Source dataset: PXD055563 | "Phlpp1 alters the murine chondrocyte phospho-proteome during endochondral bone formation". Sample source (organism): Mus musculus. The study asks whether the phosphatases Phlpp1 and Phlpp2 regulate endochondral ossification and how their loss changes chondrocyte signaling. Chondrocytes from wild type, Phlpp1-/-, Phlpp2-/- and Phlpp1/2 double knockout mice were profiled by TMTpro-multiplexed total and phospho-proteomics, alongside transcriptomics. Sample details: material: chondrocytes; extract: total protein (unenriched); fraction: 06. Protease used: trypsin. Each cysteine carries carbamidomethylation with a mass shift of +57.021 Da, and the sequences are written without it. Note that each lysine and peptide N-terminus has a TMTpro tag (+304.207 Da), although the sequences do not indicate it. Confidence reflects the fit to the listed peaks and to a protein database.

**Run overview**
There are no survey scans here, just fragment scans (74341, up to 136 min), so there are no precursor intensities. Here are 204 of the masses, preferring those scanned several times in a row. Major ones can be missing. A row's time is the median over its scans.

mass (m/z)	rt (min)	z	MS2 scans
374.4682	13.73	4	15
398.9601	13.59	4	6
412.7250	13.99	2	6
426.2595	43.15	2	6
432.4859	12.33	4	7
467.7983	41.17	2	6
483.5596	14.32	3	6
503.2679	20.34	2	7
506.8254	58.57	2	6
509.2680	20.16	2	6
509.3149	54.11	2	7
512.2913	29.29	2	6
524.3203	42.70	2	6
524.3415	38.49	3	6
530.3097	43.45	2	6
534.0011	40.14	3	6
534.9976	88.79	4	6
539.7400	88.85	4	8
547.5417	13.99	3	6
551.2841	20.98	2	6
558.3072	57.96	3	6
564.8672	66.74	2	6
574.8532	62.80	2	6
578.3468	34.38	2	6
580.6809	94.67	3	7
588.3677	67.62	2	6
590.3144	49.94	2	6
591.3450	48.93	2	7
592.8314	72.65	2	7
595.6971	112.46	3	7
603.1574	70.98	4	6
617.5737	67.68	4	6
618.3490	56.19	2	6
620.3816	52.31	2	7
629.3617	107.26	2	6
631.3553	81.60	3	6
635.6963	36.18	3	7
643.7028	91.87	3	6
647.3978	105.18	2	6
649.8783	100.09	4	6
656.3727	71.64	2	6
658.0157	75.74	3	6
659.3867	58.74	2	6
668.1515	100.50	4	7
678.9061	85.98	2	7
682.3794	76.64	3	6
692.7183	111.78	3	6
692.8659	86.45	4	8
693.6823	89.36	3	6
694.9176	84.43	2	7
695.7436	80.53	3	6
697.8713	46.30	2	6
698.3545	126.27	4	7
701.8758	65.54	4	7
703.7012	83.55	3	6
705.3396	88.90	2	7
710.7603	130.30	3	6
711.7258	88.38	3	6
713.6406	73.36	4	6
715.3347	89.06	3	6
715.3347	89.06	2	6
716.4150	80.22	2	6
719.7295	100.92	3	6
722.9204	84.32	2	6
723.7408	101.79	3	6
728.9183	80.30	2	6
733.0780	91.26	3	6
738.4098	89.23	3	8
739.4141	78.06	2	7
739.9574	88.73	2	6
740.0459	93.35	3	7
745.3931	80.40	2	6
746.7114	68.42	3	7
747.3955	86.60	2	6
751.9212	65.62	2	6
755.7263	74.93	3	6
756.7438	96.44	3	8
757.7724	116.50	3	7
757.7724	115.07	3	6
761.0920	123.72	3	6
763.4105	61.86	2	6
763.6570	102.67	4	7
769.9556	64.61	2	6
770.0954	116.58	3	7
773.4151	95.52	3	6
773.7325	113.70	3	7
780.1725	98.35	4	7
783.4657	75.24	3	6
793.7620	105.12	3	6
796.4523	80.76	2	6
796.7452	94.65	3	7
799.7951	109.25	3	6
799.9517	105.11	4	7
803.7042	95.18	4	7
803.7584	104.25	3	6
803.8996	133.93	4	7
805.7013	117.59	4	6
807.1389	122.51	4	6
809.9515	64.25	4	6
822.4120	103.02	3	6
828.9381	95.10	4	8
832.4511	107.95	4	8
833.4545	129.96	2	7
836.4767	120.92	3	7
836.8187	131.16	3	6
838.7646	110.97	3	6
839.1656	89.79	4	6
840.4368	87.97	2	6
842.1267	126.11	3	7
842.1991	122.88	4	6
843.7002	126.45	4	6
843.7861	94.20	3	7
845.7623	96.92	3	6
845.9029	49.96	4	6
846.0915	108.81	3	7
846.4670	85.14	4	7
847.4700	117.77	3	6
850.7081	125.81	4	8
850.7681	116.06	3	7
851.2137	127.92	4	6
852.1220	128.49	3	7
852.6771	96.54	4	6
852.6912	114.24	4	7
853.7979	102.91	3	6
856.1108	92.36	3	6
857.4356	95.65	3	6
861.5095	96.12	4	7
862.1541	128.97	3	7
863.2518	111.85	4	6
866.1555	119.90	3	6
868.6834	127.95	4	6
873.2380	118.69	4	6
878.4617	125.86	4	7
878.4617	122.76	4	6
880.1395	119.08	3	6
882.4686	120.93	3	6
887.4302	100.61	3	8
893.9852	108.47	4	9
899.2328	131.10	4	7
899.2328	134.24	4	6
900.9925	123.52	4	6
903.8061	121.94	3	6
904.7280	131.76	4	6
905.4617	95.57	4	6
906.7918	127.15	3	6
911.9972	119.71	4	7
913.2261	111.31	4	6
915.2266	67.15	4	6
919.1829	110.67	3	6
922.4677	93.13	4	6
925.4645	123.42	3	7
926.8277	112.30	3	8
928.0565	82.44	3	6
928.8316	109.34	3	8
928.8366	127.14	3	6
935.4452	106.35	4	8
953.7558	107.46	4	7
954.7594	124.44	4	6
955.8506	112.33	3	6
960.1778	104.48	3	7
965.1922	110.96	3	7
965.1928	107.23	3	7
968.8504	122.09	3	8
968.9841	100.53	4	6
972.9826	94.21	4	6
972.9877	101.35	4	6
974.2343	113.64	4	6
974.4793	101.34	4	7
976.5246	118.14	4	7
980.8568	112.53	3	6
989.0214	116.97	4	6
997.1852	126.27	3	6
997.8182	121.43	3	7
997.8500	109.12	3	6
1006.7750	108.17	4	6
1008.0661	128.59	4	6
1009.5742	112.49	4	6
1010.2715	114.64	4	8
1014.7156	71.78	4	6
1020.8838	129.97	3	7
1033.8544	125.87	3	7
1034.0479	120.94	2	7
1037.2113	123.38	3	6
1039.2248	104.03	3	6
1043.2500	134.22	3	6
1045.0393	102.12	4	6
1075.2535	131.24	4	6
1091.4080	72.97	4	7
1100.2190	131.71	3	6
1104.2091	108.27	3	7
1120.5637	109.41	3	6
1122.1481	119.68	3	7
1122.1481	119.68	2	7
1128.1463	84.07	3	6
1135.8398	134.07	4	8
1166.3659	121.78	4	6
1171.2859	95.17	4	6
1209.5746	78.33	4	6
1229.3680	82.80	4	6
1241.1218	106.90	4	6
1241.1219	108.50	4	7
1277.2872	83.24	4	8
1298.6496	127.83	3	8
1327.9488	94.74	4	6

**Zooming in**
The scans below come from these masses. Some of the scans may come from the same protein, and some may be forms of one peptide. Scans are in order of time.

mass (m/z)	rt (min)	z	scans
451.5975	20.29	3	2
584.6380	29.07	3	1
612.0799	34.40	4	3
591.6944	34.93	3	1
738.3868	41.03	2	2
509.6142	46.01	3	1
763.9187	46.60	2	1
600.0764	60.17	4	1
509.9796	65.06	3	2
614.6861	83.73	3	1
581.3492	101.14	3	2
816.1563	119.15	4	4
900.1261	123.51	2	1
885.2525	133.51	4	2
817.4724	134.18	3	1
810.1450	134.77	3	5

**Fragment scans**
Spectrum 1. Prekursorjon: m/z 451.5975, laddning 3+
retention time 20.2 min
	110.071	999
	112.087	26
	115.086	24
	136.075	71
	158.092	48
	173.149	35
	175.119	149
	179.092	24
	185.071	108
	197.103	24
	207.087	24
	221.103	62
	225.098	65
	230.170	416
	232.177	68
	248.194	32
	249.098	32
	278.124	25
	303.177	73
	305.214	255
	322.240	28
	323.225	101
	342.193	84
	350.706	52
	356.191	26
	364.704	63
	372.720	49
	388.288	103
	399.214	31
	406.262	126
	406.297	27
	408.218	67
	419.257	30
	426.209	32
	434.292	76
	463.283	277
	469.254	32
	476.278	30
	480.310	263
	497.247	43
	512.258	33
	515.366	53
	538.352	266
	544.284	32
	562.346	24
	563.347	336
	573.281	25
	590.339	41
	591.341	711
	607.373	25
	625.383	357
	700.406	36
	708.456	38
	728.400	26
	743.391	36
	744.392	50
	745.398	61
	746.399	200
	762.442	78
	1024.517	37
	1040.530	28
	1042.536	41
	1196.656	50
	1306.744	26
Peptide candidates: {"TGQHSSK": "98%"}
Source protein: ATPase family AAA domain-containing protein 3A (Atad3a, Q925I1)
Peak assignments:
	110.071	999 (immonium H)
	112.087	26 (none)
	115.086	24 (none)
	136.075	71 (none)
	158.092	48 (none)
	173.149	35 (none)
	175.119	149 (none)
	179.092	24 (none)
	185.071	108 (none)
	197.103	24 (int(HS-CO))
	207.087	24 (int(HS-H2O))
	221.103	62 (none)
	225.098	65 (int(HS))
	230.170	416 (none)
	232.177	68 (none)
	248.194	32 (none)
	249.098	32 (none)
	278.124	25 (none)
	303.177	73 (none)
	305.214	255 (whole tag)
	322.240	28 (none)
	323.225	101 (none)
	342.193	84 (none)
	350.706	52 (none)
	356.191	26 (b4-NH3²⁺)
	364.704	63 (b4²⁺)
	372.720	49 (y4-H2O²⁺)
	388.288	103 (none)
	399.214	31 (b5-H2O²⁺)
	406.262	126 (b1)
	406.297	27 (none)
	408.218	67 (b5²⁺)
	419.257	30 (none)
	426.209	32 (none)
	434.292	76 (y1-NH3)
	463.283	277 (b2)
	469.254	32 (none)
	476.278	30 (none)
	480.310	263 (none)
	497.247	43 (none)
	512.258	33 (none)
	515.366	53 (none)
	538.352	266 (y2)
	544.284	32 (none)
	562.346	24 (none)
	563.347	336 (a3)
	573.281	25 (none)
	590.339	41 (none)
	591.341	711 (b3)
	607.373	25 (y3-H2O)
	625.383	357 (y3)
	700.406	36 (a4)
	708.456	38 (none)
	728.400	26 (b4)
	743.391	36 (none)
	744.392	50 (none)
	745.398	61 (none)
	746.399	200 (none)
	762.442	78 (y4)
	1024.517	37 (none)
	1040.530	28 (none)
	1042.536	41 (none)
	1196.656	50 (none)
	1306.744	26 (none)

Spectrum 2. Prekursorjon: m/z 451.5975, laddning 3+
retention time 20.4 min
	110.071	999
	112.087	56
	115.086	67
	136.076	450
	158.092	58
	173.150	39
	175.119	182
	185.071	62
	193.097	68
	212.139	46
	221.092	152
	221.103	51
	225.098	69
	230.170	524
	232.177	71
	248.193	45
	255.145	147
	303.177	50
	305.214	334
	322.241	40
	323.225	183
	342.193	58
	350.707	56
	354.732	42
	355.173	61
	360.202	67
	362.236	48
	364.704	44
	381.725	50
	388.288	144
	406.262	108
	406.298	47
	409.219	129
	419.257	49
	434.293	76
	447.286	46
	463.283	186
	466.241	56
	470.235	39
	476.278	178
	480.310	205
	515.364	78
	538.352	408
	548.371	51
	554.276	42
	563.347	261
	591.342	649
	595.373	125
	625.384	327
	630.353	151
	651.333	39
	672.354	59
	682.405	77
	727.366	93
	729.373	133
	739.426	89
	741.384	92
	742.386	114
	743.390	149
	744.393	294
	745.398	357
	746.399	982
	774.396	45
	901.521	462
Same precursor as scan 1 and at about the same time. The peaks in common include scan 1's b1, b2, b3, b4²⁺, y2 and y3.
Peptide candidates: {"TGQHSSK": "98%"}
Source protein: ATPase family AAA domain-containing protein 3A (Atad3a, Q925I1)
Peak assignments:
	110.071	999 (immonium H)
	112.087	56 (none)
	115.086	67 (none)
	136.076	450 (none)
	158.092	58 (none)
	173.150	39 (none)
	175.119	182 (none)
	185.071	62 (none)
	193.097	68 (none)
	212.139	46 (none)
	221.092	152 (none)
	221.103	51 (none)
	225.098	69 (none)
	230.170	524 (none)
	232.177	71 (none)
	248.193	45 (none)
	255.145	147 (none)
	303.177	50 (none)
	305.214	334 (whole tag)
	322.241	40 (none)
	323.225	183 (none)
	342.193	58 (none)
	350.707	56 (none)
	354.732	42 (none)
	355.173	61 (none)
	360.202	67 (none)
	362.236	48 (none)
	364.704	44 (b4²⁺)
	381.725	50 (y4²⁺)
	388.288	144 (none)
	406.262	108 (b1)
	406.298	47 (none)
	409.219	129 (none)
	419.257	49 (none)
	434.293	76 (y1-NH3)
	447.286	46 (none)
	463.283	186 (b2)
	466.241	56 (none)
	470.235	39 (none)
	476.278	178 (none)
	480.310	205 (none)
	515.364	78 (none)
	538.352	408 (y2)
	548.371	51 (none)
	554.276	42 (none)
	563.347	261 (a3)
	591.342	649 (b3)
	595.373	125 (none)
	625.384	327 (y3)
	630.353	151 (none)
	651.333	39 (none)
	672.354	59 (none)
	682.405	77 (none)
	727.366	93 (none)
	729.373	133 (none)
	739.426	89 (none)
	741.384	92 (none)
	742.386	114 (none)
	743.390	149 (none)
	744.393	294 (none)
	745.398	357 (none)
	746.399	982 (none)
	774.396	45 (none)
	901.521	462 (none)

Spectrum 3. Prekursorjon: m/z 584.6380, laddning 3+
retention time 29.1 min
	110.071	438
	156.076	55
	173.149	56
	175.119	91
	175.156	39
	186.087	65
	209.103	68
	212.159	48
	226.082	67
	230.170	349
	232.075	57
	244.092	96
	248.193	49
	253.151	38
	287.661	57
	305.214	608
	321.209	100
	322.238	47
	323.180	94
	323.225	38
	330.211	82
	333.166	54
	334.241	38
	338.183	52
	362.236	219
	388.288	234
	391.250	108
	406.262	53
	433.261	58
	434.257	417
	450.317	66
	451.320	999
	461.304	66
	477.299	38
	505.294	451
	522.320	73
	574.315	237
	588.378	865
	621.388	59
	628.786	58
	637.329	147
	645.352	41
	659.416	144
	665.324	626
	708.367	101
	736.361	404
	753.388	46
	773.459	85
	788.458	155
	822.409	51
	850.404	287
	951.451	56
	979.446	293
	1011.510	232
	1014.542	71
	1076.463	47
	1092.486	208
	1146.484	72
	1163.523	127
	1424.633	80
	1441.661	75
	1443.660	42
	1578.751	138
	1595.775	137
Peptide candidates: {"EACANENAHK": "99%"}
Source protein: RNA-binding protein FXR1 (Fxr1, Q61584)
Peak assignments:
	110.071	438 (immonium H)
	156.076	55 (none)
	173.149	56 (none)
	175.119	91 (none)
	175.156	39 (none)
	186.087	65 (int(AN))
	209.103	68 (int(AH))
	212.159	48 (none)
	226.082	67 (int(NE-H2O))
	230.170	349 (none)
	232.075	57 (int(AC))
	244.092	96 (int(NE))
	248.193	49 (none)
	253.151	38 (none)
	287.661	57 (none)
	305.214	608 (whole tag)
	321.209	100 (none)
	322.238	47 (none)
	323.180	94 (none)
	323.225	38 (none)
	330.211	82 (y3²⁺)
	333.166	54 (none)
	334.241	38 (none)
	338.183	52 (none)
	362.236	219 (none)
	388.288	234 (none)
	391.250	108 (none)
	406.262	53 (a1)
	433.261	58 (none)
	434.257	417 (b1)
	450.317	66 (none)
	451.320	999 (y1)
	461.304	66 (none)
	477.299	38 (a2)
	505.294	451 (b2)
	522.320	73 (none)
	574.315	237 (none)
	588.378	865 (y2)
	621.388	59 (none)
	628.786	58 (none)
	637.329	147 (a3)
	645.352	41 (none)
	659.416	144 (y3)
	665.324	626 (b3)
	708.367	101 (a4)
	736.361	404 (b4)
	753.388	46 (none)
	773.459	85 (y4)
	788.458	155 (none)
	822.409	51 (a5)
	850.404	287 (b5)
	951.451	56 (a6)
	979.446	293 (b6)
	1011.510	232 (none)
	1014.542	71 (none)
	1076.463	47 (b7-NH3)
	1092.486	208 (none)
	1146.484	72 (none)
	1163.523	127 (none)
	1424.633	80 (none)
	1441.661	75 (none)
	1443.660	42 (none)
	1578.751	138 (none)
	1595.775	137 (none)

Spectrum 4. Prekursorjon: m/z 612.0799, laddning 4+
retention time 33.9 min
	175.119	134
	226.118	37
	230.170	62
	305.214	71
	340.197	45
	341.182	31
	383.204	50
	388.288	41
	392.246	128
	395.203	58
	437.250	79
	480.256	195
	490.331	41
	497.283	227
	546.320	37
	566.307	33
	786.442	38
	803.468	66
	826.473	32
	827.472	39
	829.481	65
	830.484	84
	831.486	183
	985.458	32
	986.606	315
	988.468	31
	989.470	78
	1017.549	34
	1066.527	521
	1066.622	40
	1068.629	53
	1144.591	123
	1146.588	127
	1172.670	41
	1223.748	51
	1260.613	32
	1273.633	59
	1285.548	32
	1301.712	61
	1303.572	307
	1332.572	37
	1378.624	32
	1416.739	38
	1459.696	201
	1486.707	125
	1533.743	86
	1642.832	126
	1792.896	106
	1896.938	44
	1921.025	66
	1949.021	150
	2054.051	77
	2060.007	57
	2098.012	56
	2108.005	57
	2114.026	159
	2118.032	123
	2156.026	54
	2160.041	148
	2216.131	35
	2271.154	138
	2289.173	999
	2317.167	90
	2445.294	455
Peptide candidates: {"SPGTRPEDEADGKPPQR": "99%"}
Source protein: Sodium- and chloride-dependent taurine transporter (Slc6a6, O35316)
Peak assignments:
	175.119	134 (y1)
	226.118	37 (none)
	230.170	62 (none)
	305.214	71 (whole tag)
	340.197	45 (none)
	341.182	31 (none)
	383.204	50 (y3-NH3)
	388.288	41 (none)
	392.246	128 (b1)
	395.203	58 (none)
	437.250	79 (none)
	480.256	195 (y4-NH3)
	490.331	41 (none)
	497.283	227 (y4)
	546.320	37 (b3)
	566.307	33 (none)
	786.442	38 (b5-NH3)
	803.468	66 (b5)
	826.473	32 (none)
	827.472	39 (none)
	829.481	65 (none)
	830.484	84 (none)
	831.486	183 (none)
	985.458	32 (none)
	986.606	315 (y6)
	988.468	31 (none)
	989.470	78 (none)
	1017.549	34 (none)
	1066.527	521 (none)
	1066.622	40 (none)
	1068.629	53 (none)
	1144.591	123 (b8)
	1146.588	127 (none)
	1172.670	41 (y8)
	1223.748	51 (none)
	1260.613	32 (none)
	1273.633	59 (b9)
	1285.548	32 (none)
	1301.712	61 (y9)
	1303.572	307 (none)
	1332.572	37 (none)
	1378.624	32 (none)
	1416.739	38 (y10)
	1459.696	201 (b11)
	1486.707	125 (none)
	1533.743	86 (none)
	1642.832	126 (y12)
	1792.896	106 (none)
	1896.938	44 (none)
	1921.025	66 (a13)
	1949.021	150 (b13)
	2054.051	77 (y16)
	2060.007	57 (none)
	2098.012	56 (none)
	2108.005	57 (none)
	2114.026	159 (none)
	2118.032	123 (none)
	2156.026	54 (none)
	2160.041	148 (none)
	2216.131	35 (none)
	2271.154	138 (none)
	2289.173	999 (none)
	2317.167	90 (none)
	2445.294	455 (precursor)

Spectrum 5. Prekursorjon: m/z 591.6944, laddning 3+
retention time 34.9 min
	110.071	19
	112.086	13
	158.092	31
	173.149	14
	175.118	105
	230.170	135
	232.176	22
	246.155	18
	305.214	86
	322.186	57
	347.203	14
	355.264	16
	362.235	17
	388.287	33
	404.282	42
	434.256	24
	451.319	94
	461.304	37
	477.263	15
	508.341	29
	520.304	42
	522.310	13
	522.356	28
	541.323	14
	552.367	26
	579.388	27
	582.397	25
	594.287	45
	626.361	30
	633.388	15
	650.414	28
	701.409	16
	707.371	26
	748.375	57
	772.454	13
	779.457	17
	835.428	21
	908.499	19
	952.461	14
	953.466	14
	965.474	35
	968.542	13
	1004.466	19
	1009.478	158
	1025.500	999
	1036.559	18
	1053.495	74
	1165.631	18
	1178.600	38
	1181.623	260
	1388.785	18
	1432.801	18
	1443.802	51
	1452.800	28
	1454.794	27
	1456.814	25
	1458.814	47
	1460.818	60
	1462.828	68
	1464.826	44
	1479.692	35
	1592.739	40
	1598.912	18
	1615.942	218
Peptide candidates: {"KQEEQAK": "90%"}
Source protein: Regulator of nonsense transcripts 2 (Upf2, A2AT37)
Peak assignments:
	110.071	19 (none)
	112.086	13 (none)
	158.092	31 (none)
	173.149	14 (none)
	175.118	105 (none)
	230.170	135 (none)
	232.176	22 (none)
	246.155	18 (none)
	305.214	86 (whole tag)
	322.186	57 (none)
	347.203	14 (none)
	355.264	16 (none)
	362.235	17 (none)
	388.287	33 (none)
	404.282	42 (none)
	434.256	24 (none)
	451.319	94 (y1)
	461.304	37 (none)
	477.263	15 (none)
	508.341	29 (none)
	520.304	42 (none)
	522.310	13 (none)
	522.356	28 (y2)
	541.323	14 (none)
	552.367	26 (none)
	579.388	27 (none)
	582.397	25 (none)
	594.287	45 (none)
	626.361	30 (b5²⁺)
	633.388	15 (y3-NH3)
	650.414	28 (y3)
	701.409	16 (none)
	707.371	26 (none)
	748.375	57 (none)
	772.454	13 (none)
	779.457	17 (y4)
	835.428	21 (none)
	908.499	19 (y5)
	952.461	14 (none)
	953.466	14 (none)
	965.474	35 (none)
	968.542	13 (none)
	1004.466	19 (none)
	1009.478	158 (none)
	1025.500	999 (none)
	1036.559	18 (y6)
	1053.495	74 (none)
	1165.631	18 (none)
	1178.600	38 (none)
	1181.623	260 (none)
	1388.785	18 (none)
	1432.801	18 (none)
	1443.802	51 (none)
	1452.800	28 (none)
	1454.794	27 (none)
	1456.814	25 (none)
	1458.814	47 (none)
	1460.818	60 (none)
	1462.828	68 (none)
	1464.826	44 (none)
	1479.692	35 (none)
	1592.739	40 (none)
	1598.912	18 (none)
	1615.942	218 (none)

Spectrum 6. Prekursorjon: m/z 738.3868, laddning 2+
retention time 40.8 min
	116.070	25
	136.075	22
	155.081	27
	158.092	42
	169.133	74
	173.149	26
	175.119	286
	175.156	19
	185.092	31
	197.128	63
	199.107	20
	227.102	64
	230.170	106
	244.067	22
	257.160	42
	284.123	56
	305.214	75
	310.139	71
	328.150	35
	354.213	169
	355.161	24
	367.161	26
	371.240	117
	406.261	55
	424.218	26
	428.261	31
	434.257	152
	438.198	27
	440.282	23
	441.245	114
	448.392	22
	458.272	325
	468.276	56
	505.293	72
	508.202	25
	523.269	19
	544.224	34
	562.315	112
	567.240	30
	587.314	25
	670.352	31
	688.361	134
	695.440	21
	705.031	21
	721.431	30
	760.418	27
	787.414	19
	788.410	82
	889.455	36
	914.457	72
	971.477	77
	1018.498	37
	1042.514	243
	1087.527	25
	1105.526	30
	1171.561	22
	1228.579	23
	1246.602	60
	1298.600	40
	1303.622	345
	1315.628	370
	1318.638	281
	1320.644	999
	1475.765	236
Peptide candidates: {"EAGPETESPVR": "99%"}
Source protein: Peptidyl-prolyl cis-trans isomerase FKBP11 (Fkbp11, Q9D1M7)
Peak assignments:
	116.070	25 (none)
	136.075	22 (none)
	155.081	27 (none)
	158.092	42 (y1-NH3)
	169.133	74 (none)
	173.149	26 (none)
	175.119	286 (y1)
	175.156	19 (none)
	185.092	31 (none)
	197.128	63 (none)
	199.107	20 (none)
	227.102	64 (none)
	230.170	106 (none)
	244.067	22 (none)
	257.160	42 (y2-NH3)
	284.123	56 (int(GPE))
	305.214	75 (whole tag)
	310.139	71 (int(PET-H2O))
	328.150	35 (int(PET))
	354.213	169 (y3-NH3)
	355.161	24 (int(AGPE))
	367.161	26 (none)
	371.240	117 (y3)
	406.261	55 (a1)
	424.218	26 (none)
	428.261	31 (none)
	434.257	152 (b1)
	438.198	27 (none)
	440.282	23 (none)
	441.245	114 (y4-NH3)
	448.392	22 (none)
	458.272	325 (y4)
	468.276	56 (none)
	505.293	72 (b2)
	508.202	25 (none)
	523.269	19 (none)
	544.224	34 (int(PETES))
	562.315	112 (b3)
	567.240	30 (none)
	587.314	25 (y5)
	670.352	31 (y6-H2O)
	688.361	134 (y6)
	695.440	21 (none)
	705.031	21 (none)
	721.431	30 (none)
	760.418	27 (a5)
	787.414	19 (none)
	788.410	82 (b5)
	889.455	36 (b6)
	914.457	72 (y8)
	971.477	77 (y9)
	1018.498	37 (b7)
	1042.514	243 (y10)
	1087.527	25 (b8-H2O)
	1105.526	30 (b8)
	1171.561	22 (none)
	1228.579	23 (none)
	1246.602	60 (none)
	1298.600	40 (none)
	1303.622	345 (none)
	1315.628	370 (none)
	1318.638	281 (none)
	1320.644	999 (none)
	1475.765	236 (precursor)

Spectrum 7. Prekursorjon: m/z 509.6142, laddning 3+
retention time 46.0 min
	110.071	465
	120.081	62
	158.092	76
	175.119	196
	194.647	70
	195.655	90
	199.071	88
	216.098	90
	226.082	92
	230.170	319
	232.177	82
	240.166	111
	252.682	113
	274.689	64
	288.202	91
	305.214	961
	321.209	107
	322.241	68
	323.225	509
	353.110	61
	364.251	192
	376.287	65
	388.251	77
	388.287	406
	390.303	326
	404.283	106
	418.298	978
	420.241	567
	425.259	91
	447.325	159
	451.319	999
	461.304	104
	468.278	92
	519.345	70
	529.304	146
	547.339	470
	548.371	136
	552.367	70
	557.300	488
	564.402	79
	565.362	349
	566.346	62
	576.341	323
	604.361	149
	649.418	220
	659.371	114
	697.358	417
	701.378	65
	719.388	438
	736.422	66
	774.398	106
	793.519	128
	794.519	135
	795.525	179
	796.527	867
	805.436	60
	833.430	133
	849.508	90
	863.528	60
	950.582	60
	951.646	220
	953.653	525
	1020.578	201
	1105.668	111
Peptide candidates: {"IEGDNENK": "99%"}
Source protein: RNA-binding protein FXR1 (Fxr1, Q61584)
Peak assignments:
	110.071	465 (none)
	120.081	62 (none)
	158.092	76 (none)
	175.119	196 (none)
	194.647	70 (none)
	195.655	90 (none)
	199.071	88 (none)
	216.098	90 (none)
	226.082	92 (none)
	230.170	319 (none)
	232.177	82 (none)
	240.166	111 (none)
	252.682	113 (none)
	274.689	64 (none)
	288.202	91 (none)
	305.214	961 (whole tag)
	321.209	107 (none)
	322.241	68 (none)
	323.225	509 (none)
	353.110	61 (none)
	364.251	192 (none)
	376.287	65 (none)
	388.251	77 (none)
	388.287	406 (none)
	390.303	326 (a1)
	404.283	106 (none)
	418.298	978 (b1)
	420.241	567 (none)
	425.259	91 (none)
	447.325	159 (none)
	451.319	999 (y1)
	461.304	104 (none)
	468.278	92 (none)
	519.345	70 (a2)
	529.304	146 (none)
	547.339	470 (b2)
	548.371	136 (none)
	552.367	70 (none)
	557.300	488 (none)
	564.402	79 (none)
	565.362	349 (y2)
	566.346	62 (none)
	576.341	323 (none)
	604.361	149 (b3)
	649.418	220 (none)
	659.371	114 (none)
	697.358	417 (none)
	701.378	65 (b4-H2O)
	719.388	438 (b4)
	736.422	66 (none)
	774.398	106 (none)
	793.519	128 (none)
	794.519	135 (none)
	795.525	179 (none)
	796.527	867 (none)
	805.436	60 (a5)
	833.430	133 (b5)
	849.508	90 (none)
	863.528	60 (none)
	950.582	60 (none)
	951.646	220 (none)
	953.653	525 (none)
	1020.578	201 (none)
	1105.668	111 (none)

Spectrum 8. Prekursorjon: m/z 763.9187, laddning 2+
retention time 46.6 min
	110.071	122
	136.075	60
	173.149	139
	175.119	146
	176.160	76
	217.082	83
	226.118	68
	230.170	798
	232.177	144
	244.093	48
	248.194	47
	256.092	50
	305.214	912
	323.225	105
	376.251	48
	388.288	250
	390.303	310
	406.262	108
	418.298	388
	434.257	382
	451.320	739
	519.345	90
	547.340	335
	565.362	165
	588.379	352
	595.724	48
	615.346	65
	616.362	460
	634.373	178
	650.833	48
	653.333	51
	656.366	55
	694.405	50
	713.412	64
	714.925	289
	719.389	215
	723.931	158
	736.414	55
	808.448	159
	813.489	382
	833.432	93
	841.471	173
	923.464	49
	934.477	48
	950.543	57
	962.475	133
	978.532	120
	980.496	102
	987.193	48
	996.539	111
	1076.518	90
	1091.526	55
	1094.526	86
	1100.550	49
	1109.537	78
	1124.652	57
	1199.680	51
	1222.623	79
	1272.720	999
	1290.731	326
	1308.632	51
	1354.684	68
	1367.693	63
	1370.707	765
Same neutral mass as scan 7, at another charge. Recurring here: scan 7's b1, b2, b4, b5, y1 and y2.
Peptide candidates: {"IEGDNENK": "99%"}
Source protein: RNA-binding protein FXR1 (Fxr1, Q61584)
Peak assignments:
	110.071	122 (none)
	136.075	60 (none)
	173.149	139 (none)
	175.119	146 (none)
	176.160	76 (none)
	217.082	83 (none)
	226.118	68 (none)
	230.170	798 (none)
	232.177	144 (none)
	244.093	48 (none)
	248.194	47 (none)
	256.092	50 (none)
	305.214	912 (whole tag)
	323.225	105 (none)
	376.251	48 (none)
	388.288	250 (none)
	390.303	310 (a1)
	406.262	108 (none)
	418.298	388 (b1)
	434.257	382 (none)
	451.320	739 (y1)
	519.345	90 (a2)
	547.340	335 (b2)
	565.362	165 (y2)
	588.379	352 (none)
	595.724	48 (none)
	615.346	65 (none)
	616.362	460 (none)
	634.373	178 (none)
	650.833	48 (none)
	653.333	51 (none)
	656.366	55 (none)
	694.405	50 (y3)
	713.412	64 (none)
	714.925	289 (none)
	719.389	215 (b4)
	723.931	158 (none)
	736.414	55 (none)
	808.448	159 (y4)
	813.489	382 (none)
	833.432	93 (b5)
	841.471	173 (none)
	923.464	49 (none)
	934.477	48 (a6)
	950.543	57 (none)
	962.475	133 (b6)
	978.532	120 (none)
	980.496	102 (y6)
	987.193	48 (none)
	996.539	111 (none)
	1076.518	90 (b7)
	1091.526	55 (y7-H2O)
	1094.526	86 (none)
	1100.550	49 (none)
	1109.537	78 (y7)
	1124.652	57 (none)
	1199.680	51 (none)
	1222.623	79 (none)
	1272.720	999 (none)
	1290.731	326 (none)
	1308.632	51 (none)
	1354.684	68 (none)
	1367.693	63 (none)
	1370.707	765 (none)

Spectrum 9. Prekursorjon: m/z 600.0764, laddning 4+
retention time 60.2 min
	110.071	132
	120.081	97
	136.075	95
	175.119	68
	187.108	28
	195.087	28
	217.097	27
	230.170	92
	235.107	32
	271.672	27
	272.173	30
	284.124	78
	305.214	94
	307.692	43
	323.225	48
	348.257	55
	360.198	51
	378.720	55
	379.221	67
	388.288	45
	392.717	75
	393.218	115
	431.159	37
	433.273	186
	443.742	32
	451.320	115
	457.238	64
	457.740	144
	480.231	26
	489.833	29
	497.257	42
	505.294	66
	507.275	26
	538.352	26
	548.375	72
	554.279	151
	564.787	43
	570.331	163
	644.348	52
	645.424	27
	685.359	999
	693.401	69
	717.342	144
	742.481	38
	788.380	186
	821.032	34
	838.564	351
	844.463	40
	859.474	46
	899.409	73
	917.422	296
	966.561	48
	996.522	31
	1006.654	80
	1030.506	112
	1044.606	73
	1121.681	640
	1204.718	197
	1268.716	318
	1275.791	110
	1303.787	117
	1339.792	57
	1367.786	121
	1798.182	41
Peptide candidates: {"TKPADM[Oxidation]VIEAYGHGQR": "99%"}
Source protein: Pyridoxal phosphate homeostasis protein (Plpbp, Q9Z2Y8)
Peak assignments:
	110.071	132 (immonium H)
	120.081	97 (none)
	136.075	95 (immonium Y)
	175.119	68 (y1)
	187.108	28 (none)
	195.087	28 (int(GH))
	217.097	27 (none)
	230.170	92 (none)
	235.107	32 (int(AY))
	271.672	27 (none)
	272.173	30 (none)
	284.124	78 (int(PAD))
	305.214	94 (whole tag)
	307.692	43 (none)
	323.225	48 (none)
	348.257	55 (none)
	360.198	51 (y3)
	378.720	55 (none)
	379.221	67 (none)
	388.288	45 (none)
	392.717	75 (none)
	393.218	115 (none)
	431.159	37 (int(PADM[Oxidation]))
	433.273	186 (none)
	443.742	32 (none)
	451.320	115 (none)
	457.238	64 (none)
	457.740	144 (none)
	480.231	26 (y4-NH3)
	489.833	29 (none)
	497.257	42 (y4)
	505.294	66 (none)
	507.275	26 (none)
	538.352	26 (none)
	548.375	72 (none)
	554.279	151 (y5)
	564.787	43 (none)
	570.331	163 (none)
	644.348	52 (none)
	645.424	27 (none)
	685.359	999 (none)
	693.401	69 (none)
	717.342	144 (y6)
	742.481	38 (none)
	788.380	186 (y7)
	821.032	34 (none)
	838.564	351 (b2)
	844.463	40 (none)
	859.474	46 (none)
	899.409	73 (y8-H2O)
	917.422	296 (y8)
	966.561	48 (none)
	996.522	31 (y15²⁺)
	1006.654	80 (b4)
	1030.506	112 (y9)
	1044.606	73 (none)
	1121.681	640 (b5)
	1204.718	197 (b6-CH4SO)
	1268.716	318 (b6)
	1275.791	110 (none)
	1303.787	117 (b7-CH4SO)
	1339.792	57 (a7)
	1367.786	121 (b7)
	1798.182	41 (none)

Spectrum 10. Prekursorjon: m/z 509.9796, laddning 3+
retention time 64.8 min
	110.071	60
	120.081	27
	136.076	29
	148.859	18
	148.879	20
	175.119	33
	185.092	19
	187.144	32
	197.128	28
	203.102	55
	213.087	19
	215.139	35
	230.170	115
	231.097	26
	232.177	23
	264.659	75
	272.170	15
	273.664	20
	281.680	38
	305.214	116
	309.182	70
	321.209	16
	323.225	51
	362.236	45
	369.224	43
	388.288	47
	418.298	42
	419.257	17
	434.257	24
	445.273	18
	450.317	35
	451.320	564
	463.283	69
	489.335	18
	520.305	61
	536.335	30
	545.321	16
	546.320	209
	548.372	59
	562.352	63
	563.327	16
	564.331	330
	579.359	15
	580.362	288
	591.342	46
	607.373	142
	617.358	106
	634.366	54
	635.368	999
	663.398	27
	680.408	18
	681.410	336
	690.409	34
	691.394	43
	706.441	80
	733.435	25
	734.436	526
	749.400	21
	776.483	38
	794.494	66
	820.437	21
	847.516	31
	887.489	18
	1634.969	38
Peptide candidates: {"GTTAVLTEK": "99%"}
Source protein: Proteasome subunit beta type-7 (Psmb7, P70195)
Peak assignments:
	110.071	60 (none)
	120.081	27 (none)
	136.076	29 (none)
	148.859	18 (none)
	148.879	20 (none)
	175.119	33 (none)
	185.092	19 (int(TT-H2O))
	187.144	32 (int(LT-CO))
	197.128	28 (int(LT-H2O))
	203.102	55 (int(TT))
	213.087	19 (int(TE-H2O))
	215.139	35 (int(LT))
	230.170	115 (none)
	231.097	26 (int(TE))
	232.177	23 (none)
	264.659	75 (none)
	272.170	15 (none)
	273.664	20 (none)
	281.680	38 (y2-H2O²⁺)
	305.214	116 (whole tag)
	309.182	70 (none)
	321.209	16 (none)
	323.225	51 (none)
	362.236	45 (b1)
	369.224	43 (none)
	388.288	47 (none)
	418.298	42 (none)
	419.257	17 (none)
	434.257	24 (none)
	445.273	18 (b2-H2O)
	450.317	35 (none)
	451.320	564 (y1)
	463.283	69 (b2)
	489.335	18 (none)
	520.305	61 (none)
	536.335	30 (a3)
	545.321	16 (none)
	546.320	209 (b3-H2O)
	548.372	59 (none)
	562.352	63 (y2-H2O)
	563.327	16 (none)
	564.331	330 (b3)
	579.359	15 (none)
	580.362	288 (y2)
	591.342	46 (none)
	607.373	142 (a4)
	617.358	106 (b4-H2O)
	634.366	54 (none)
	635.368	999 (b4)
	663.398	27 (y3-H2O)
	680.408	18 (none)
	681.410	336 (y3)
	690.409	34 (none)
	691.394	43 (none)
	706.441	80 (a5)
	733.435	25 (none)
	734.436	526 (b5)
	749.400	21 (none)
	776.483	38 (y4-H2O)
	794.494	66 (y4)
	820.437	21 (none)
	847.516	31 (b6)
	887.489	18 (none)
	1634.969	38 (none)

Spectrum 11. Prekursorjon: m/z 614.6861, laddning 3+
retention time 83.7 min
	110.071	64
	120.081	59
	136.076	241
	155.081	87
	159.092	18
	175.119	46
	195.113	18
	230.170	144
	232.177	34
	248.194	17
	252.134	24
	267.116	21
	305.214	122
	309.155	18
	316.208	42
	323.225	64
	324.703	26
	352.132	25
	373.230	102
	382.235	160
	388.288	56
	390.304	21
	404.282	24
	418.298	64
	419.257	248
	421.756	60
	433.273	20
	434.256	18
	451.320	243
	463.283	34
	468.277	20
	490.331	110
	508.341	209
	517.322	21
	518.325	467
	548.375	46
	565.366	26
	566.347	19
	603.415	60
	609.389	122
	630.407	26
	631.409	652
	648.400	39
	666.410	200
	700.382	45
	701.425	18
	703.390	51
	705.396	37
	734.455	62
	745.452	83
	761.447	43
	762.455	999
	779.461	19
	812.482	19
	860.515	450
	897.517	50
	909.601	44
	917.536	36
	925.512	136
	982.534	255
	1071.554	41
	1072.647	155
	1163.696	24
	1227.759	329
Peptide candidates: {"NVLMYGPPGTGK": "99%"}
Source protein: ATPase family AAA domain-containing protein 3A (Atad3a, Q925I1)
Peak assignments:
	110.071	64 (none)
	120.081	59 (none)
	136.076	241 (immonium Y)
	155.081	87 (int(GP))
	159.092	18 (none)
	175.119	46 (none)
	195.113	18 (int(PP))
	230.170	144 (none)
	232.177	34 (none)
	248.194	17 (none)
	252.134	24 (int(GPP))
	267.116	21 (none)
	305.214	122 (whole tag)
	309.155	18 (int(GPPG))
	316.208	42 (none)
	323.225	64 (none)
	324.703	26 (y4-H2O²⁺)
	352.132	25 (int(MYG))
	373.230	102 (y5-H2O²⁺)
	382.235	160 (y5²⁺)
	388.288	56 (none)
	390.304	21 (none)
	404.282	24 (none)
	418.298	64 (none)
	419.257	248 (b1)
	421.756	60 (y6-H2O²⁺)
	433.273	20 (none)
	434.256	18 (none)
	451.320	243 (y1)
	463.283	34 (none)
	468.277	20 (none)
	490.331	110 (a2)
	508.341	209 (y2)
	517.322	21 (none)
	518.325	467 (b2)
	548.375	46 (none)
	565.366	26 (none)
	566.347	19 (none)
	603.415	60 (a3)
	609.389	122 (y3)
	630.407	26 (none)
	631.409	652 (b3)
	648.400	39 (y4-H2O)
	666.410	200 (y4)
	700.382	45 (none)
	701.425	18 (none)
	703.390	51 (y11-H2O²⁺)
	705.396	37 (none)
	734.455	62 (a4)
	745.452	83 (y5-H2O)
	761.447	43 (none)
	762.455	999 (b4)
	779.461	19 (none)
	812.482	19 (none)
	860.515	450 (y6)
	897.517	50 (a5)
	909.601	44 (none)
	917.536	36 (y7)
	925.512	136 (b5)
	982.534	255 (b6)
	1071.554	41 (none)
	1072.647	155 (none)
	1163.696	24 (none)
	1227.759	329 (none)

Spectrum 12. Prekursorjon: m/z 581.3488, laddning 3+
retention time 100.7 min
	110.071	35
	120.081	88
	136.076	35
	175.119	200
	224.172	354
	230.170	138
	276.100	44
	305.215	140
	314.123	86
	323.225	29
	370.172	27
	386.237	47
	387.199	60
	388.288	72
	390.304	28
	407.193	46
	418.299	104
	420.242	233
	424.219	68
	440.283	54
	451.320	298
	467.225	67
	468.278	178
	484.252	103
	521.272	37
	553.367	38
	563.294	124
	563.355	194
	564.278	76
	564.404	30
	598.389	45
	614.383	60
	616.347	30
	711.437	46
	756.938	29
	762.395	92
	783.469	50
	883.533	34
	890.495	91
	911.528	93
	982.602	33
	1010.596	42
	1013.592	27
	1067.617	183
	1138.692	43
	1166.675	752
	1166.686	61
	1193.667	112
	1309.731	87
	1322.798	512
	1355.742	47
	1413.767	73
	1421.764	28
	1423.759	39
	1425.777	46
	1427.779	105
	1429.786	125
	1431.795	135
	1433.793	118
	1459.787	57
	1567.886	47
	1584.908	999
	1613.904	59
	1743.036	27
Peptide candidates: unidentified

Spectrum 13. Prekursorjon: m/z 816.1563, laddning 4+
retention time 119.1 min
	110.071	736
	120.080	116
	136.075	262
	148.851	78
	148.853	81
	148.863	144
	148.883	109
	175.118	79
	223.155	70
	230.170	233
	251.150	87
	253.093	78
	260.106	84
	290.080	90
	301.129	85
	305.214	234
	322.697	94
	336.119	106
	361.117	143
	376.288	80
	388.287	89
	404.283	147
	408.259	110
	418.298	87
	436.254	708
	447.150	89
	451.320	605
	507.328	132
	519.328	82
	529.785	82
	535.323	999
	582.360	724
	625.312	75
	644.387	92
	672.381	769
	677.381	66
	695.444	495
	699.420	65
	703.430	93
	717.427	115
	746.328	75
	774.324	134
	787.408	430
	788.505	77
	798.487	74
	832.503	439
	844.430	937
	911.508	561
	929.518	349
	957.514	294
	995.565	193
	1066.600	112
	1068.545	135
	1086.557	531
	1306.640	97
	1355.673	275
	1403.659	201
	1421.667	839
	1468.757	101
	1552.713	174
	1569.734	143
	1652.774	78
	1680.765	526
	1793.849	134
Peptide candidates: {"MVHN[Deamidated]GIEYGDMQLICEAYHLMK": "99%"}
Source protein: 6-phosphogluconate dehydrogenase, decarboxylating (Pgd, Q9DCD0)
Peak assignments:
	110.071	736 (immonium H)
	120.080	116 (none)
	136.075	262 (immonium Y)
	148.851	78 (none)
	148.853	81 (none)
	148.863	144 (none)
	148.883	109 (none)
	175.118	79 (none)
	223.155	70 (int(HL-CO))
	230.170	233 (none)
	251.150	87 (int(HL))
	253.093	78 (int(HN[Deamidated]))
	260.106	84 (int(MQ))
	290.080	90 (int(CE))
	301.129	85 (int(YH))
	305.214	234 (whole tag)
	322.697	94 (none)
	336.119	106 (int(YGD))
	361.117	143 (int(CEA))
	376.288	80 (none)
	388.287	89 (none)
	404.283	147 (none)
	408.259	110 (a1)
	418.298	87 (none)
	436.254	708 (b1)
	447.150	89 (none)
	451.320	605 (y1)
	507.328	132 (a2)
	519.328	82 (none)
	529.785	82 (none)
	535.323	999 (b2)
	582.360	724 (y2)
	625.312	75 (b8²⁺)
	644.387	92 (a3)
	672.381	769 (b3)
	677.381	66 (none)
	695.444	495 (y3)
	699.420	65 (none)
	703.430	93 (none)
	717.427	115 (none)
	746.328	75 (none)
	774.324	134 (none)
	787.408	430 (b4)
	788.505	77 (none)
	798.487	74 (none)
	832.503	439 (y4)
	844.430	937 (b5)
	911.508	561 (none)
	929.518	349 (a6)
	957.514	294 (b6)
	995.565	193 (y5)
	1066.600	112 (y6)
	1068.545	135 (b7-H2O)
	1086.557	531 (b7)
	1306.640	97 (b9)
	1355.673	275 (y8)
	1403.659	201 (b10-H2O)
	1421.667	839 (b10)
	1468.757	101 (y9)
	1552.713	174 (b11)
	1569.734	143 (none)
	1652.774	78 (a12)
	1680.765	526 (b12)
	1793.849	134 (b13)

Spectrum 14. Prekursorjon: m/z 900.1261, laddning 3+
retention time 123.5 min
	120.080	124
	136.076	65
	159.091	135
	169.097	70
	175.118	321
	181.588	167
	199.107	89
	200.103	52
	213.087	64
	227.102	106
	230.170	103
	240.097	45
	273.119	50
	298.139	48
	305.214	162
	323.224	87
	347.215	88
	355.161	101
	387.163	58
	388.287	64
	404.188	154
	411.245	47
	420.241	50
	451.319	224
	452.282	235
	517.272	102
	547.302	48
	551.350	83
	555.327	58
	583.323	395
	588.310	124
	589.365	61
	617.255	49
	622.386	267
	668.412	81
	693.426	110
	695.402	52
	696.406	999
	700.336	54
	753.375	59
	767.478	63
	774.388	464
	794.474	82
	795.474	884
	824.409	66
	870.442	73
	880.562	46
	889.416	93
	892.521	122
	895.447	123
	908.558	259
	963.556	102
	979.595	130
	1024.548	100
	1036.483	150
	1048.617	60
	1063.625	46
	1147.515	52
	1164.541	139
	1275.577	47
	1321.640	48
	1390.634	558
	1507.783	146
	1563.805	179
Peptide candidates: {"FMLVLASNQPEQFDWAINDR": "99%"}
Source protein: ATPase family AAA domain-containing protein 3A (Atad3a, Q925I1)
Peak assignments:
	120.080	124 (immonium F)
	136.076	65 (none)
	159.091	135 (immonium W)
	169.097	70 (none)
	175.118	321 (y1)
	181.588	167 (none)
	199.107	89 (int(PE-CO))
	200.103	52 (none)
	213.087	64 (none)
	227.102	106 (int(PE))
	230.170	103 (none)
	240.097	45 (none)
	273.119	50 (y2-NH3)
	298.139	48 (none)
	305.214	162 (whole tag)
	323.224	87 (none)
	347.215	88 (none)
	355.161	101 (int(QPE))
	387.163	58 (y3-NH3)
	388.287	64 (none)
	404.188	154 (y3)
	411.245	47 (none)
	420.241	50 (none)
	451.319	224 (none)
	452.282	235 (b1)
	517.272	102 (y4)
	547.302	48 (none)
	551.350	83 (none)
	555.327	58 (a2)
	583.323	395 (b2)
	588.310	124 (y5)
	589.365	61 (none)
	617.255	49 (int(PEQFD))
	622.386	267 (none)
	668.412	81 (a3)
	693.426	110 (none)
	695.402	52 (none)
	696.406	999 (b3)
	700.336	54 (none)
	753.375	59 (none)
	767.478	63 (a4)
	774.388	464 (y6)
	794.474	82 (none)
	795.474	884 (b4)
	824.409	66 (none)
	870.442	73 (none)
	880.562	46 (a5)
	889.416	93 (y7)
	892.521	122 (none)
	895.447	123 (none)
	908.558	259 (b5)
	963.556	102 (none)
	979.595	130 (b6)
	1024.548	100 (none)
	1036.483	150 (y8)
	1048.617	60 (b7-H2O)
	1063.625	46 (none)
	1147.515	52 (y9-NH3)
	1164.541	139 (y9)
	1275.577	47 (y10-H2O)
	1321.640	48 (none)
	1390.634	558 (y11)
	1507.783	146 (none)
	1563.805	179 (none)
Probable co-eluting peptide: FVAAQAAVAPAEELAFTDSLITR [z=3] - b2 551.350, y5 589.365, b3 622.386, b4 693.426, b6 892.521, b7 963.556

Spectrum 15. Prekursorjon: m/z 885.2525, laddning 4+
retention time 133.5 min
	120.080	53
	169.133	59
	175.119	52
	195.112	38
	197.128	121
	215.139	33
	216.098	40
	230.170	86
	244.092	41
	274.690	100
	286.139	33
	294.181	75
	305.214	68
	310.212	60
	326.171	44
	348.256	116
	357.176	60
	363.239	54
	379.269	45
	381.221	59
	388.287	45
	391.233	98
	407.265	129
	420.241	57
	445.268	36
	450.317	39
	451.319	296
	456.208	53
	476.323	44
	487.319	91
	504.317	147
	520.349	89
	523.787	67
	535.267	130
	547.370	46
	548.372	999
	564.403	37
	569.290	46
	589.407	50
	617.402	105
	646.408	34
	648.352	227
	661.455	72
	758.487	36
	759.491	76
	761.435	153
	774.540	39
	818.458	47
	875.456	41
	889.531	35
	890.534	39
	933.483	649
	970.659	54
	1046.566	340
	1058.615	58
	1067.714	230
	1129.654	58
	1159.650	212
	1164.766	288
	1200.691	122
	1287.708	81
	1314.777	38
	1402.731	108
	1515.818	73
Peptide candidates: {"DDLLGDILQDLNTETAQITPPPVLIPK": "99%"}
Source protein: DNA polymerase alpha catalytic subunit (Pola1, P33609)
Peak assignments:
	120.080	53 (none)
	169.133	59 (int(PV-CO))
	175.119	52 (none)
	195.112	38 (int(PP))
	197.128	121 (int(PV))
	215.139	33 (int(IT))
	216.098	40 (int(NT))
	230.170	86 (none)
	244.092	41 (int(QD))
	274.690	100 (y2²⁺)
	286.139	33 (int(LGD))
	294.181	75 (int(PPV))
	305.214	68 (whole tag)
	310.212	60 (int(PVL))
	326.171	44 (none)
	348.256	116 (none)
	357.176	60 (int(LQD))
	363.239	54 (none)
	379.269	45 (none)
	381.221	59 (none)
	388.287	45 (none)
	391.233	98 (int(PPPV))
	407.265	129 (int(PPVL))
	420.241	57 (b1)
	445.268	36 (none)
	450.317	39 (none)
	451.319	296 (y1)
	456.208	53 (none)
	476.323	44 (none)
	487.319	91 (none)
	504.317	147 (int(PPPVL))
	520.349	89 (int(PPVLI))
	523.787	67 (none)
	535.267	130 (b2)
	547.370	46 (none)
	548.372	999 (y2)
	564.403	37 (none)
	569.290	46 (none)
	589.407	50 (none)
	617.402	105 (int(PPPVLI))
	646.408	34 (none)
	648.352	227 (b3)
	661.455	72 (y3)
	758.487	36 (none)
	759.491	76 (none)
	761.435	153 (b4)
	774.540	39 (y4)
	818.458	47 (b5)
	875.456	41 (none)
	889.531	35 (none)
	890.534	39 (none)
	933.483	649 (b6)
	970.659	54 (y6)
	1046.566	340 (b7)
	1058.615	58 (none)
	1067.714	230 (y7)
	1129.654	58 (none)
	1159.650	212 (b8)
	1164.766	288 (y8)
	1200.691	122 (none)
	1287.708	81 (b9)
	1314.777	38 (none)
	1402.731	108 (b10)
	1515.818	73 (b11)

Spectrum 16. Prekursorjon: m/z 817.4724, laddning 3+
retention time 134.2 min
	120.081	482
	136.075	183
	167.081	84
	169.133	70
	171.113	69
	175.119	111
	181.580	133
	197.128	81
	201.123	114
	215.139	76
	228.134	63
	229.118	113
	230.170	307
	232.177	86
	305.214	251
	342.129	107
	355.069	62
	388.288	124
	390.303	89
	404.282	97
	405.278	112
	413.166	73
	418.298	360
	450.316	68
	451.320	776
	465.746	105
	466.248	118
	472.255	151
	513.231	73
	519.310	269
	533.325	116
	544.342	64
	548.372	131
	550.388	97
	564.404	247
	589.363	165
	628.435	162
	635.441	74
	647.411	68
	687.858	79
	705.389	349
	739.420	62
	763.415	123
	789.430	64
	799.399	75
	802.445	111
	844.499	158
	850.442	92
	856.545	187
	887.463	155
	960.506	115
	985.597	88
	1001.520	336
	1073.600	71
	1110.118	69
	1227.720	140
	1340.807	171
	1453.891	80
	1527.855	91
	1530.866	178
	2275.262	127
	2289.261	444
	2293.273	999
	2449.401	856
Peptide candidates: {"TELDSFLIEITANILK + a sodium ion in place of a proton (+21.982 Da) (site open)": "40%"}
Source protein: 6-phosphogluconate dehydrogenase, decarboxylating (Pgd, Q9DCD0), if the peptide is right
Peak assignments:
	120.081	482 (immonium F)
	136.075	183 (none)
	167.081	84 (none)
	169.133	70 (none)
	171.113	69 (none)
	175.119	111 (none)
	181.580	133 (none)
	197.128	81 (none)
	201.123	114 (none)
	215.139	76 (none)
	228.134	63 (none)
	229.118	113 (none)
	230.170	307 (none)
	232.177	86 (none)
	305.214	251 (whole tag)
	342.129	107 (none)
	355.069	62 (none)
	388.288	124 (none)
	390.303	89 (none)
	404.282	97 (none)
	405.278	112 (none)
	413.166	73 (none)
	418.298	360 (none)
	450.316	68 (none)
	451.320	776 (y1)
	465.746	105 (none)
	466.248	118 (none)
	472.255	151 (none)
	513.231	73 (none)
	519.310	269 (none)
	533.325	116 (none)
	544.342	64 (none)
	548.372	131 (none)
	550.388	97 (none)
	564.404	247 (y2)
	589.363	165 (none)
	628.435	162 (none)
	635.441	74 (none)
	647.411	68 (none)
	687.858	79 (none)
	705.389	349 (none)
	739.420	62 (none)
	763.415	123 (b4)
	789.430	64 (none)
	799.399	75 (none)
	802.445	111 (none)
	844.499	158 (y12²⁺)
	850.442	92 (b5)
	856.545	187 (none)
	887.463	155 (none)
	960.506	115 (none)
	985.597	88 (none)
	1001.520	336 (none)
	1073.600	71 (none)
	1110.118	69 (none)
	1227.720	140 (y8)
	1340.807	171 (y9)
	1453.891	80 (y10)
	1527.855	91 (none)
	1530.866	178 (none)
	2275.262	127 (none)
	2289.261	444 (none)
	2293.273	999 (none)
	2449.401	856 (none)

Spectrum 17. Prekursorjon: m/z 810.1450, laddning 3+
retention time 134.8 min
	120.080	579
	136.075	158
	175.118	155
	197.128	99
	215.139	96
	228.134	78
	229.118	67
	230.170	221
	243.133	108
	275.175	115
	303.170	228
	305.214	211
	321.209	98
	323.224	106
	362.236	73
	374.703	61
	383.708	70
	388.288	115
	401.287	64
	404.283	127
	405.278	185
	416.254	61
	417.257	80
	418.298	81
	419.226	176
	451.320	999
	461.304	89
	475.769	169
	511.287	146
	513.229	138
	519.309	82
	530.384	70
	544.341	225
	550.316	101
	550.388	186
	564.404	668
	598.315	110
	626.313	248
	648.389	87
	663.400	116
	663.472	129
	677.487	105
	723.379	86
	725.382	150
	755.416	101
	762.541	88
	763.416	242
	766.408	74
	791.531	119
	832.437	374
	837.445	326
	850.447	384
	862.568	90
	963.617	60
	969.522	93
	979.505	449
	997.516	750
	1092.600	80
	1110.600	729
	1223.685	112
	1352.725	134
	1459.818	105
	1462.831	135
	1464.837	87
Peptide candidates: {"TELDSFLIEITANILK": "99%"}
Source protein: 6-phosphogluconate dehydrogenase, decarboxylating (Pgd, Q9DCD0)
Peak assignments:
	120.080	579 (immonium F)
	136.075	158 (none)
	175.118	155 (none)
	197.128	99 (int(IT-H2O))
	215.139	96 (int(IT))
	228.134	78 (int(NI))
	229.118	67 (int(LD))
	230.170	221 (none)
	243.133	108 (int(EL))
	275.175	115 (none)
	303.170	228 (none)
	305.214	211 (whole tag)
	321.209	98 (none)
	323.224	106 (none)
	362.236	73 (none)
	374.703	61 (none)
	383.708	70 (none)
	388.288	115 (none)
	401.287	64 (none)
	404.283	127 (none)
	405.278	185 (none)
	416.254	61 (none)
	417.257	80 (none)
	418.298	81 (none)
	419.226	176 (none)
	451.320	999 (y1)
	461.304	89 (none)
	475.769	169 (none)
	511.287	146 (none)
	513.229	138 (none)
	519.309	82 (none)
	530.384	70 (none)
	544.341	225 (none)
	550.316	101 (none)
	550.388	186 (none)
	564.404	668 (y2)
	598.315	110 (none)
	626.313	248 (none)
	648.389	87 (b3)
	663.400	116 (none)
	663.472	129 (none)
	677.487	105 (y3)
	723.379	86 (none)
	725.382	150 (none)
	755.416	101 (none)
	762.541	88 (none)
	763.416	242 (b4)
	766.408	74 (none)
	791.531	119 (y4)
	832.437	374 (b5-H2O)
	837.445	326 (none)
	850.447	384 (b5)
	862.568	90 (y5)
	963.617	60 (y6)
	969.522	93 (a6)
	979.505	449 (b6-H2O)
	997.516	750 (b6)
	1092.600	80 (b7-H2O)
	1110.600	729 (b7)
	1223.685	112 (b8)
	1352.725	134 (b9)
	1459.818	105 (none)
	1462.831	135 (none)
	1464.837	87 (none)

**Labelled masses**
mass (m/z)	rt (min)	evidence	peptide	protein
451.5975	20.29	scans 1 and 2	TGQHSSK	Atad3a
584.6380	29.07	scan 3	EACANENAHK	Fxr1
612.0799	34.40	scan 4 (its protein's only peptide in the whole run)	SPGTRPEDEADGKPPQR	Slc6a6 (rests on one peptide)
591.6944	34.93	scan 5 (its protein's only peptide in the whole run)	KQEEQAK	Upf2 (rests on one peptide)
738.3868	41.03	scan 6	EAGPETESPVR	Fkbp11
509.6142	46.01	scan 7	IEGDNENK	Fxr1
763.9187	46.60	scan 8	IEGDNENK	Fxr1
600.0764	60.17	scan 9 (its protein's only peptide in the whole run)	TKPADM[Oxidation]VIEAYGHGQR	Plpbp (rests on one peptide)
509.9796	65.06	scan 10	GTTAVLTEK	Psmb7
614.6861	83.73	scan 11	NVLMYGPPGTGK	Atad3a
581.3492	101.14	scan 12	unknown	-
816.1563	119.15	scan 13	MVHN[Deamidated]GIEYGDMQLICEAYHLMK	Pgd
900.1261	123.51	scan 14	FMLVLASNQPEQFDWAINDR	Atad3a
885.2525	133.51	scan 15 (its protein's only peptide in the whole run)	DDLLGDILQDLNTETAQITPPPVLIPK	Pola1 (rests on one peptide)
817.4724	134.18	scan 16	TELDSFLIEITANILK + a sodium ion in place of a proton (+21.982 Da) (site open) (only a guess)	Pgd, if the peptide is right
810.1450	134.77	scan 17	TELDSFLIEITANILK	Pgd

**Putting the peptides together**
- Scans 1, 2, 11 and 14: 3 peptides of ATPase family AAA domain-containing protein 3A (Atad3a, Q925I1). These scans cover residues 346-357 and 439-465 of its 591 residues.
- Scans 3, 7 and 8: 2 peptides of RNA-binding protein FXR1 (Fxr1, Q61584). These scans cover residues 139-148 and 318-325 of its 677 residues.
- Scans 13 and 17: 2 peptides of 6-phosphogluconate dehydrogenase, decarboxylating (Pgd, Q9DCD0). These scans cover residues 185-206 and 226-241 of its 483 residues. Scan 16 may belong here too.